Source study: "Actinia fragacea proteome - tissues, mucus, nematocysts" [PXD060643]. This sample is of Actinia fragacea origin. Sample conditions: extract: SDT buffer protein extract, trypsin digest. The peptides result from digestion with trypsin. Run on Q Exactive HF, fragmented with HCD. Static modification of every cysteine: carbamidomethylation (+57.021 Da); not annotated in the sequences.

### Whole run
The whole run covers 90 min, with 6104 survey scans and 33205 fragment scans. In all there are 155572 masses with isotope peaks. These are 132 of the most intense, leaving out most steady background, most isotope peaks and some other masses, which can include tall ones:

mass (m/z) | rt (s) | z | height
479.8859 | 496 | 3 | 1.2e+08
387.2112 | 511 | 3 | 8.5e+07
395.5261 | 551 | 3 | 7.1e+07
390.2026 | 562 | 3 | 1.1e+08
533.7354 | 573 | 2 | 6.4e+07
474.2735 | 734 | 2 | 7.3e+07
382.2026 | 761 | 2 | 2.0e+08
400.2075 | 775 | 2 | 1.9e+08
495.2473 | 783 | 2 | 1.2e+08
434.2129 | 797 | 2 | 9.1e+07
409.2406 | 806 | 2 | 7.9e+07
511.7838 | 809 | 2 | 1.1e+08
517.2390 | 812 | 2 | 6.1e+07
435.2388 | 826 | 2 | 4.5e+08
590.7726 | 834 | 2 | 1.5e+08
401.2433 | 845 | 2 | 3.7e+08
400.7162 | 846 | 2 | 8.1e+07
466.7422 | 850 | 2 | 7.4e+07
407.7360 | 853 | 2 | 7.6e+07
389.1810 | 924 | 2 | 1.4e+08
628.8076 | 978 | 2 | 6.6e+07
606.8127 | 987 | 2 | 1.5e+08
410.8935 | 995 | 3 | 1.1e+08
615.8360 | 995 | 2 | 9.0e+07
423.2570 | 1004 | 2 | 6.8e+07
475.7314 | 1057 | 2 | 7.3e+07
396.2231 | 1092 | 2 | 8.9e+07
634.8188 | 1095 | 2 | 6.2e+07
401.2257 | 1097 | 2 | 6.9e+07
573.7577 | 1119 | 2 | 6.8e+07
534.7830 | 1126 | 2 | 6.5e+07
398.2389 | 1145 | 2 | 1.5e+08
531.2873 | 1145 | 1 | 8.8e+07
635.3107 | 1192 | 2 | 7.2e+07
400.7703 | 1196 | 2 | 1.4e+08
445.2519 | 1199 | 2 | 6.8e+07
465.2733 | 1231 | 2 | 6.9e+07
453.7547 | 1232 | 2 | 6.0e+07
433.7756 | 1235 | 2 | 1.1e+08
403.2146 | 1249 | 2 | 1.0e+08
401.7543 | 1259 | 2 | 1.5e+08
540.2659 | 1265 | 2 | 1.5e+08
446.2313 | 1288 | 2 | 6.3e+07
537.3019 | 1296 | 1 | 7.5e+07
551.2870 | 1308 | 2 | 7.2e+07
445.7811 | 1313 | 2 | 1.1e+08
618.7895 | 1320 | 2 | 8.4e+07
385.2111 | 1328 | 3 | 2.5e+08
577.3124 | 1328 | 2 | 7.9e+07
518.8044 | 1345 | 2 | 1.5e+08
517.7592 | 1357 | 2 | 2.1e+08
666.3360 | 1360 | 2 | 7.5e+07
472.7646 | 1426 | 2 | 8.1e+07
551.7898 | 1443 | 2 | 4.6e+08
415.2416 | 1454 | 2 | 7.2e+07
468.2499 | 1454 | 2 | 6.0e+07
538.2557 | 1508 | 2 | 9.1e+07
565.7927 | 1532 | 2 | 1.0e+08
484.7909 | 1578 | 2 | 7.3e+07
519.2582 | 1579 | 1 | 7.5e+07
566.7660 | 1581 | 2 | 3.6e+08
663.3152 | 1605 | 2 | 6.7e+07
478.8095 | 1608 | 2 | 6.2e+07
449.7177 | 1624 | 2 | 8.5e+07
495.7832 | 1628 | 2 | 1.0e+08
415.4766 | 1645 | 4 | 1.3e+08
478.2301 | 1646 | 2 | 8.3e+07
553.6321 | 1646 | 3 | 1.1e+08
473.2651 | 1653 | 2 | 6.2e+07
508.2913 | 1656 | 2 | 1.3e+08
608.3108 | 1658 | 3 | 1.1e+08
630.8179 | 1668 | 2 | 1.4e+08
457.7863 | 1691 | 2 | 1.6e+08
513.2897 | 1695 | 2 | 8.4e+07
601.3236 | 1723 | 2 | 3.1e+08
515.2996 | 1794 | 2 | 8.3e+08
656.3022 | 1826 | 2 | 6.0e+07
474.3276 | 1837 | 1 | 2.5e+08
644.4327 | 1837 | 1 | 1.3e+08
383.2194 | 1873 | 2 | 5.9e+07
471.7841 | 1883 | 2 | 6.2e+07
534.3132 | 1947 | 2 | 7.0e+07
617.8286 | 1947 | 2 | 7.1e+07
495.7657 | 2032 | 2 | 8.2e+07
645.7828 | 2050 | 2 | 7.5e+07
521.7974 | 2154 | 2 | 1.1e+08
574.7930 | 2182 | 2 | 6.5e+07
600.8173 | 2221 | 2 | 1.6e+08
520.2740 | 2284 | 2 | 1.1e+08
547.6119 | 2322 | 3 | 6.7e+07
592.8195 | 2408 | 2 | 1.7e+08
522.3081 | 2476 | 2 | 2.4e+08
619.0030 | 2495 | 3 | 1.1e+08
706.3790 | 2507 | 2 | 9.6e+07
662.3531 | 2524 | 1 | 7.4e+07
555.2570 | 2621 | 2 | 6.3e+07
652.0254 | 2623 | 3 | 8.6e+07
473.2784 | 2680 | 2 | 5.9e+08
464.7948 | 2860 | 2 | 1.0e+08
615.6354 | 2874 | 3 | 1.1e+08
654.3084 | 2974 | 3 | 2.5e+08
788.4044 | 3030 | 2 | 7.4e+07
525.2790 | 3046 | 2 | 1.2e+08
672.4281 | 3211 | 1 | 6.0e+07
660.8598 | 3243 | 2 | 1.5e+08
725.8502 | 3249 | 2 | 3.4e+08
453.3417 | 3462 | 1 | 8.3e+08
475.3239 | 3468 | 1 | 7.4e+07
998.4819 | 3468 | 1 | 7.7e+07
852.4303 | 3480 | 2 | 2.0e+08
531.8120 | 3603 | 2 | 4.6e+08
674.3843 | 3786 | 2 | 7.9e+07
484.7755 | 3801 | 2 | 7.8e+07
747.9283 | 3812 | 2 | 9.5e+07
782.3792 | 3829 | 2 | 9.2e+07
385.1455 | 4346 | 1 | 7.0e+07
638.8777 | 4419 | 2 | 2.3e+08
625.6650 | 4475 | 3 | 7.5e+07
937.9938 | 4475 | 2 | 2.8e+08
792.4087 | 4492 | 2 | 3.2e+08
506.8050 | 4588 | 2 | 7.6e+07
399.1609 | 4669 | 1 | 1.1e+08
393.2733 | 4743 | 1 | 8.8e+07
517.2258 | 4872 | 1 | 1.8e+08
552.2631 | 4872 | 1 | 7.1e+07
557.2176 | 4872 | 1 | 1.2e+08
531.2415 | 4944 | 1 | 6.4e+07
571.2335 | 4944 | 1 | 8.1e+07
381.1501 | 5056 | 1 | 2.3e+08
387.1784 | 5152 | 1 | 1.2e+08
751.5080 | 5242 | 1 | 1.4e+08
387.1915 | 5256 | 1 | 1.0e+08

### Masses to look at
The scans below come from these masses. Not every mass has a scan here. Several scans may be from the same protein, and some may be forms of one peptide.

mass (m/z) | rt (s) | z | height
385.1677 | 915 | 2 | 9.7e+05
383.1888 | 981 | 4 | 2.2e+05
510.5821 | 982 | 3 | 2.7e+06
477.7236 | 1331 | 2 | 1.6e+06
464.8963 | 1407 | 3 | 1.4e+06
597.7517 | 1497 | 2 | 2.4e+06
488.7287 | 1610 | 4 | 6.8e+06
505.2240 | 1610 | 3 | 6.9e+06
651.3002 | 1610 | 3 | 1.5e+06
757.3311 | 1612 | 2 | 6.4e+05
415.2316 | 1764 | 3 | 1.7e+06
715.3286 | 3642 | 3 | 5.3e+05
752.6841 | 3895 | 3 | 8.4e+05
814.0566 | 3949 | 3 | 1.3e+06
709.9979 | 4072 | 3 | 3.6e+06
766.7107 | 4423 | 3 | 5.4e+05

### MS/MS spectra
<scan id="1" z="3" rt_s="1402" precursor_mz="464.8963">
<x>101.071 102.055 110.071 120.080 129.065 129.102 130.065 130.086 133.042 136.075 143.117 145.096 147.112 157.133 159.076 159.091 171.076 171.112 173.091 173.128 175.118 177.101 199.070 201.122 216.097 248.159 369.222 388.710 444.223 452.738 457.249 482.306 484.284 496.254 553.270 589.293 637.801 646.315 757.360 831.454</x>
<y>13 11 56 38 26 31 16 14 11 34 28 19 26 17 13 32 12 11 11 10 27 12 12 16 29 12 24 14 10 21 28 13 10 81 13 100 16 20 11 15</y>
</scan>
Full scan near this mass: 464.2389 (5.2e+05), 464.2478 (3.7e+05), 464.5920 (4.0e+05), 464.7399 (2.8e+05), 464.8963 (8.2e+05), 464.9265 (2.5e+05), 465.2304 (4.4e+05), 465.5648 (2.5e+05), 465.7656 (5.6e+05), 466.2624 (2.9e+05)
Putative IDs:
1. TNWSQYRPGAGR (0.99)
Marked peaks:
y10++	589.29
y9++	496.25
imm(Y)	136.08
imm(W)	159.09
b2	216.10
y5	457.25
y1	175.12
int(GA)	129.07
y8++	452.74
y11++	646.32
y11-NH3++	637.80
y7++	388.71
imm(Q)	101.07
b2-NH3	199.07
y8-NH3++	444.22

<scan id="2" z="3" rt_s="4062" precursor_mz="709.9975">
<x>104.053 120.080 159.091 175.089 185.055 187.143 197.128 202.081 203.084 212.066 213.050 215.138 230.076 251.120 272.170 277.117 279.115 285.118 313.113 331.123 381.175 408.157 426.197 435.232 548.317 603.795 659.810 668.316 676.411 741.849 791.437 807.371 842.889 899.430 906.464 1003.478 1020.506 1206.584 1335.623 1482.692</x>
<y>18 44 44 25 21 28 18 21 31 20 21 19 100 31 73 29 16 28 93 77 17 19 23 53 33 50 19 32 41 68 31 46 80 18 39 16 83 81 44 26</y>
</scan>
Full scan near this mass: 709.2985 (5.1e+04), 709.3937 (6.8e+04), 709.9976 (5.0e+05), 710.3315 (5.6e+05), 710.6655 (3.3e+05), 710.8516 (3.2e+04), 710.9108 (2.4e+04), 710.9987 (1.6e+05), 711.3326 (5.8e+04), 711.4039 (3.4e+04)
Putative IDs:
1. DNTLAMFEWNDDKLYPR (0.99)
Marked peaks:
b2	230.08
b3-H2O	313.11
y8	1020.51
y9	1206.58
y13++	842.89
b3	331.12
y2	272.17
y11++	741.85
y3	435.23
y9++	603.80
y12++	807.37
y10	1335.62
imm(F)	120.08
imm(W)	159.09
y5	676.41
y7	906.46
y4	548.32
y10++	668.32
y6	791.44
int(AM)	203.08
int(MF-CO)	251.12
int(FE)	277.12
int(TL-CO)	187.14
y11	1482.69
int(AM-CO)	175.09
b4-H2O	426.20
a2	202.08
b2-NH3	213.05
b2-H2O	212.07
int(TL)	215.14
int(MFE)	408.16
y14++	899.43
int(TL-H2O)	197.13
imm(M)	104.05
int(MF)	279.12
y8-NH3	1003.48

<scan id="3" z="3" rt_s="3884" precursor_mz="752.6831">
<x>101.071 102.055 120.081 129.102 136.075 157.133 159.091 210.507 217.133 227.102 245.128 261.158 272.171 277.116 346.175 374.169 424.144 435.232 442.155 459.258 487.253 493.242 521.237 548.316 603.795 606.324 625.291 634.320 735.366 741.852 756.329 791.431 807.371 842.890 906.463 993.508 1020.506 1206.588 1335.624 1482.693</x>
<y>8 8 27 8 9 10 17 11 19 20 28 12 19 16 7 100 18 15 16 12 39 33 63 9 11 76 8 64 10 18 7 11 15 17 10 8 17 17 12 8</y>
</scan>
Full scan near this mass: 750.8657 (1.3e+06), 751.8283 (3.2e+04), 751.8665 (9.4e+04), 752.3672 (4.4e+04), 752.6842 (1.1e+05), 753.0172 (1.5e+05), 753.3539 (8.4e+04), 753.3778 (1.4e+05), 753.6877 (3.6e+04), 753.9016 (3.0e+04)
Compared with scan 2, this peptide measures about 128.06 Da heavier. The peaks in common include scan 2's y8, y9, y9++, y10, y11, y11++, y12++ and y13++.
Putative IDs:
1. QDNTLAMFEWNDDKLYPR (0.99)
Marked peaks:
imm(F)	120.08
y2	272.17
y11++	741.85
imm(W)	159.09
y13++	842.89
y8	1020.51
y9	1206.59
b4-NH3	442.16
y3	435.23
y12++	807.37
y10	1335.62
y9++	603.80
y6	791.43
y7	906.46
imm(Y)	136.08
y4	548.32
b6-H2O	625.29
a1	101.07
y11	1482.69
imm(E)	102.06
b7-H2O	756.33

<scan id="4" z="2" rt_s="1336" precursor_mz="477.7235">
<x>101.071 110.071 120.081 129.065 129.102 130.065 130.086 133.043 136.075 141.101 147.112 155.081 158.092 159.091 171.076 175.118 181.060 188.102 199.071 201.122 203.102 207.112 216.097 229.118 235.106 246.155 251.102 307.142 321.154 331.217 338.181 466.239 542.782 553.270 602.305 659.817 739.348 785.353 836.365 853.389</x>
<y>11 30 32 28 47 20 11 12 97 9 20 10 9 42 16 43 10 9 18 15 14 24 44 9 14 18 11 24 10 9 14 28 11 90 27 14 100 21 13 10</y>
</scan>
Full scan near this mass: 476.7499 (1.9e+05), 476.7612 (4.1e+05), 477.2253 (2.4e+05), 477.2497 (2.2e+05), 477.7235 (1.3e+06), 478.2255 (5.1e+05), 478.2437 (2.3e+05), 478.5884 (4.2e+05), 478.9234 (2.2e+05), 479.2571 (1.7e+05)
Putative IDs:
1. TNWSQYR (0.99)
Marked peaks:
y5	739.35
imm(Y)	136.08
y4	553.27
b2	216.10
y1	175.12
imm(W)	159.09
y3	466.24
b2-NH3	199.07
y2	338.18
y6-NH3	836.37
imm(Q)	101.07
y6	853.39
y2-NH3	321.15
a2	188.10
y1-NH3	158.09

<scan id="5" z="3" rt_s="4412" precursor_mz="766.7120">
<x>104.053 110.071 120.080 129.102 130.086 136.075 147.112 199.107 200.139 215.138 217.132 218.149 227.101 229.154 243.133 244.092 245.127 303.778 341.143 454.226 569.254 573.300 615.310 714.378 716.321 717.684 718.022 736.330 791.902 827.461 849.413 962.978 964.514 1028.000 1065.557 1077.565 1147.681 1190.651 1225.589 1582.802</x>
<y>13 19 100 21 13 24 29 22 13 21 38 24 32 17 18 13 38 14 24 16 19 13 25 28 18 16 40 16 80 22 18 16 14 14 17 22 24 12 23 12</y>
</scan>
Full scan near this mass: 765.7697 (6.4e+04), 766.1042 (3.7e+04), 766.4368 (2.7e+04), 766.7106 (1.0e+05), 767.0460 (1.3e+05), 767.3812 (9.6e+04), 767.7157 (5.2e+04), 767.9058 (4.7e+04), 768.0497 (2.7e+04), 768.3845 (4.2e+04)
Putative IDs:
1. FPENIDPFLCTHLVYSFAK (0.99)
Marked peaks:
imm(F)	120.08
y13++	791.90
y18+++ isotope	718.02
a2	217.13
b2	245.13
int(PE)	227.10
y1	147.11
y6	714.38
y5	615.31
imm(Y)	136.08
y2	218.15
int(PEN)	341.14
y10	1225.59
int(PE-CO)	199.11
y7	827.46
y1-H2O	129.10
int(PENID)	569.25
imm(H)	110.07
y14++	849.41
b6	716.32
y9	1065.56
int(PENI)	454.23
b12++	736.33
y18+++	717.68
y16++	962.98
y8	964.51
y1-NH3	130.09
int(EN)	244.09
y2-H2O	200.14
y13	1582.80

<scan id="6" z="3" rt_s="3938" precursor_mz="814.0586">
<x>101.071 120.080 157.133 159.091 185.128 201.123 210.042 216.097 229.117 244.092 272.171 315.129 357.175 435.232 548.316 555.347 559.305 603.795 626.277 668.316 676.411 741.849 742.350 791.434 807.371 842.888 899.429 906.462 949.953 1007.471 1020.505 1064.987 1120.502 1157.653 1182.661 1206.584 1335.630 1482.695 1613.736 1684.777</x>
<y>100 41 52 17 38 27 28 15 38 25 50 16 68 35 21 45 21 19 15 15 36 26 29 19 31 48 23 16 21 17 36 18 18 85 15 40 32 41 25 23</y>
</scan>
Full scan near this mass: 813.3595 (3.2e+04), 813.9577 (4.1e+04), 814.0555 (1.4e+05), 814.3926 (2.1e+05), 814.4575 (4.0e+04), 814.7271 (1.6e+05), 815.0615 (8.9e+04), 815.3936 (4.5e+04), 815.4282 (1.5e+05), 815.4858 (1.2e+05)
Relative to scan 3, the neutral mass is about 184.13 Da heavier. Shared peaks include that scan's y8, y9, y9++, y10, y11, y11++, y12++ and y13++.
Putative IDs:
1. IAQDNTLAMFEWNDDKLYPR (0.99)
Marked peaks:
imm(Q)	101.07
a2	157.13
y2	272.17
y13++	842.89
y11	1482.70
imm(F)	120.08
y9	1206.58
b2	185.13
y8	1020.51
y5	676.41
y3	435.23
y10	1335.63
y12++	807.37
y11++ isotope	742.35
y11++	741.85
int(QD)	244.09
y12	1613.74
y14++	899.43
y13	1684.78
y4	548.32
y15++	949.95
y6	791.43
y9++	603.80
imm(W)	159.09
y7	906.46
int(AQD)	315.13
b6-NH3	626.28
y10++	668.32
int(NT)	216.10

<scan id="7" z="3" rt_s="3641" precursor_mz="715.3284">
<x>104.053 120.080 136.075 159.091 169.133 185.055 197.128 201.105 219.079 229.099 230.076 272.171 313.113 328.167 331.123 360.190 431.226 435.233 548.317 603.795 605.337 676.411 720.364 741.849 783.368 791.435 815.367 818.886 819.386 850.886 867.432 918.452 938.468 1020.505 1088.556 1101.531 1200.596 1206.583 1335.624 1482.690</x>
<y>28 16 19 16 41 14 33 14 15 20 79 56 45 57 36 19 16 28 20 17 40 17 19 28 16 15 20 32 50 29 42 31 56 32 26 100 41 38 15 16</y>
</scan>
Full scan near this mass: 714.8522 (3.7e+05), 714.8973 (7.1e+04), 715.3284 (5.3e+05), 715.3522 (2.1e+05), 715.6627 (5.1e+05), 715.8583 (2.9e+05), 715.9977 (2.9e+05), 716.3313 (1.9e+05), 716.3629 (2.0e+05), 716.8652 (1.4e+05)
Compared with scan 2, this peptide measures about 15.99 Da heavier. Recurring here: that scan's y5, y6, y8, y9, y9++, y10, y11 and y11++. Moved by the same mass, divided by the ion's charge: scan 2's y12++ to 815.37, y13++ to 850.89.
Putative IDs:
1. DNTLAM[Oxidation]FEWNDDKLYPR (0.99)
Marked peaks:
b2	230.08
y2	272.17
y13-CH4SO++ isotope	819.39
b3-H2O	313.11
y9	1206.58
b3	331.12
y13-CH4SO++	818.89
y8	1020.51
y13++	850.89
y3	435.23
imm(M)	104.05
y11++	741.85
y12++	815.37
y4	548.32
imm(Y)	136.08
y5	676.41
y9++	603.80
y12-CH4SO++	783.37
y11	1482.69
imm(F)	120.08
imm(W)	159.09
int(AM[Oxidation])	219.08
y10	1335.62
y6	791.44

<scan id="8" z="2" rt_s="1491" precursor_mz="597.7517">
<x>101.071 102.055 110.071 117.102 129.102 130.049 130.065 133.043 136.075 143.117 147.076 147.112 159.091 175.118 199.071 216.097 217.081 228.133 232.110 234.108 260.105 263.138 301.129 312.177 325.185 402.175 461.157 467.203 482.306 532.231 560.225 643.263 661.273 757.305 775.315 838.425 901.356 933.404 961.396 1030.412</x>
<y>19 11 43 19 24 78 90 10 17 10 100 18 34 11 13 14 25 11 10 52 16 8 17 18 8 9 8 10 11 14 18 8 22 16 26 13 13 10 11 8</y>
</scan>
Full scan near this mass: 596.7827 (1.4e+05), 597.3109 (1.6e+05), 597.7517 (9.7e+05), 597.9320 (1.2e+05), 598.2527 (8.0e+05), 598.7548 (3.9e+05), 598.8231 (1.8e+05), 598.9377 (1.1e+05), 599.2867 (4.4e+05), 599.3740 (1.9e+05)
Putative IDs:
1. VCYHTNWSQ (0.99)
Marked peaks:
y1	147.08
y1-NH3	130.05
y2	234.11
imm(H)	110.07
imm(W)	159.09
b6	775.32
y2-NH3	217.08
b5	661.27
imm(Q)	101.07
b4	560.23
int(YH)	301.13
imm(Y)	136.08
b6-H2O	757.31
b2	260.11
a4	532.23
y2-H2O	216.10
b7	961.40
a2	232.11
a7	933.40
imm(C(cam))	133.04
y3-H2O	402.18
b5-H2O	643.26
b8-H2O	1030.41
int(CYH)	461.16

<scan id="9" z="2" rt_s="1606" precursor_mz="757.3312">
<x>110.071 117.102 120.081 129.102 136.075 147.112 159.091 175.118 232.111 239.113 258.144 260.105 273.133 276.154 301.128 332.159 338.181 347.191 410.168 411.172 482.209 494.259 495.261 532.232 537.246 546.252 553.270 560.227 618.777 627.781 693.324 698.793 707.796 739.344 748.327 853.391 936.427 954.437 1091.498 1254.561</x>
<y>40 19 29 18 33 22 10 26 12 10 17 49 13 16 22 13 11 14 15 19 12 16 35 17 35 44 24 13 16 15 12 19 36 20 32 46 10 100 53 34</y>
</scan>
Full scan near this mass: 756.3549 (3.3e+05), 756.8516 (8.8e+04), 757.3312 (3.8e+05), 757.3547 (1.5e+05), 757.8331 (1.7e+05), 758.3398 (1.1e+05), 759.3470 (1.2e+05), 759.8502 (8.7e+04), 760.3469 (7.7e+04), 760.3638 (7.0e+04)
Against scan 8, this peptide measures about 319.16 Da heavier. The peaks in common include that scan's b2 and b4. Shifted by that mass: scan 8's y2 to 553.27 (y4 here).
Putative IDs:
1. VCYHTNWSQYR (0.99)
Marked peaks:
y7	954.44
y8	1091.50
b2	260.11
y6	853.39
y8++	546.25
imm(H)	110.07
y10++	707.80
y8-H2O++	537.25
y9	1254.56
imm(Y)	136.08
prec-H2O++	748.33
y1	175.12
y4	553.27
int(YH)	301.13
y5	739.34
y10-H2O++	698.79
a4	532.23
y9-H2O++	618.78
y9++	627.78
b4	560.23
int(YH-CO)	273.13
a2	232.11
y2	338.18
imm(W)	159.09
int(HT)	239.11
y7-H2O	936.43

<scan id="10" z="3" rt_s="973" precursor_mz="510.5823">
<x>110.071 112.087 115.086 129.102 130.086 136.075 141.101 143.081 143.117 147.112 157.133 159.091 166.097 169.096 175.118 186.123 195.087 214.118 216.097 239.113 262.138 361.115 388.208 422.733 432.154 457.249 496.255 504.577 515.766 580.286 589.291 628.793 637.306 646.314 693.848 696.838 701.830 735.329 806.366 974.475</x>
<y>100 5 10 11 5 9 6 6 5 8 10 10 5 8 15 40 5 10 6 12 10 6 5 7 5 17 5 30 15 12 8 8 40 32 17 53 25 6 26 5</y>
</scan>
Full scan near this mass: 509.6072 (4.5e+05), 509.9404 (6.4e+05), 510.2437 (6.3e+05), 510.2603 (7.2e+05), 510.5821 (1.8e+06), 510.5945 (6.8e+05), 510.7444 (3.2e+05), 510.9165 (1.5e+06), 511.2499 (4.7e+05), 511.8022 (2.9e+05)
Compared with scan 1, this peptide measures about 137.06 Da heavier. Shared peaks include that scan's y1, y5, y9++, y10++ and y11++.
Putative IDs:
1. HTNWSQYRPGAGR (0.99)
Marked peaks:
imm(H)	110.07
y12++	696.84
y11-H2O++	637.31
y11++	646.31
prec-H2O+++	504.58
y5	457.25
y1	175.12
y10-H2O++	580.29
b2	239.11
imm(W)	159.09
imm(Y)	136.08
y10++	589.29
int(TN)	216.10
y9++	496.26
y9-NH3	974.48
imm(R-NH3)	112.09

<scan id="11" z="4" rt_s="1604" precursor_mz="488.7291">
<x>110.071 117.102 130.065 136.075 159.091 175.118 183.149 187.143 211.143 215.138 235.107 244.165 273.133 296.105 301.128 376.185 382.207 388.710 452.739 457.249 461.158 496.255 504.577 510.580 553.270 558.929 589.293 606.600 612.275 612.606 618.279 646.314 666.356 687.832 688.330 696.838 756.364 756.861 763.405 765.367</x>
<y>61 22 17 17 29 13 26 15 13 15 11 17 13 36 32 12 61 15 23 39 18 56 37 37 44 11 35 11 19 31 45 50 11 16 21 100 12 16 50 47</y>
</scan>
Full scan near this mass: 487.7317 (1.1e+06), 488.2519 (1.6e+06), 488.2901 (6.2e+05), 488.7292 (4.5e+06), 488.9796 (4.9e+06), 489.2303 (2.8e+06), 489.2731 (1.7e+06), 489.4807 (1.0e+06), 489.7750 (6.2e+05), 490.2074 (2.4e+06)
Compared with scan 10, this peptide measures about 422.16 Da heavier. Recurring here: scan 10's y1, y5, y9++, y10++, y11++ and y12++.
Putative IDs:
1. VCYHTNWSQYRPGAGR (0.99)
Marked peaks:
y12++	696.84
imm(H)	110.07
y9++	496.26
y11++	646.31
y13++	765.37
y15+++	618.28
y5	457.25
y13+++	510.58
y10++	589.29
int(YH)	301.13
imm(W)	159.09
y8++	452.74
y12-NH3++	688.33
int(CYH)	461.16
imm(Y)	136.08
y12-H2O++	687.83
y13-NH3++	756.86
y7++	388.71
y1	175.12
int(YH-CO)	273.13
y13-H2O++	756.36

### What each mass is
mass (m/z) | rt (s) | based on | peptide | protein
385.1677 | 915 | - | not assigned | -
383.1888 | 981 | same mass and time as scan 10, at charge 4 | HTNWSQYRPGAGR | Acidic mammalian chitinase-like (A0A6P8J1N3)
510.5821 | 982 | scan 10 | HTNWSQYRPGAGR | Acidic mammalian chitinase-like (A0A6P8J1N3)
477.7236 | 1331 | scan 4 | TNWSQYR | Acidic mammalian chitinase-like (A0A6P8J1N3)
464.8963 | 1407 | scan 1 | TNWSQYRPGAGR | Acidic mammalian chitinase-like (A0A6P8J1N3)
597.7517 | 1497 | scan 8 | VCYHTNWSQ | Acidic mammalian chitinase-like (A0A6P8J1N3)
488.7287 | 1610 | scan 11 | VCYHTNWSQYRPGAGR | Acidic mammalian chitinase-like (A0A6P8J1N3)
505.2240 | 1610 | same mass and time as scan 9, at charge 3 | VCYHTNWSQYR | Acidic mammalian chitinase-like (A0A6P8J1N3)
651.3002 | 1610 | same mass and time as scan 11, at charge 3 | VCYHTNWSQYRPGAGR | Acidic mammalian chitinase-like (A0A6P8J1N3)
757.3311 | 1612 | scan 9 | VCYHTNWSQYR | Acidic mammalian chitinase-like (A0A6P8J1N3)
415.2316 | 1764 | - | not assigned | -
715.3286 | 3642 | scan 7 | DNTLAM[Oxidation]FEWNDDKLYPR | Acidic mammalian chitinase-like (A0A6P8J1N3)
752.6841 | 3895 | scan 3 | QDNTLAMFEWNDDKLYPR | Acidic mammalian chitinase-like (A0A6P8J1N3)
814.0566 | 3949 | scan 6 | IAQDNTLAMFEWNDDKLYPR | Acidic mammalian chitinase-like (A0A6P8J1N3)
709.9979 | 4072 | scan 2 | DNTLAMFEWNDDKLYPR | Acidic mammalian chitinase-like (A0A6P8J1N3)
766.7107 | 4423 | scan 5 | FPENIDPFLCTHLVYSFAK | Acidic mammalian chitinase-like (A0A6P8J1N3)

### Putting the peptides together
- Scans 1, 2, 3, 4, 5, 6, 7, 8, 9, 10 and 11: 10 peptides of Acidic mammalian chitinase-like (LOC116307680, A0A6P8J1N3, Actinia tenebrosa). These scans cover residues 22-37 and 39-77 of its 453 residues.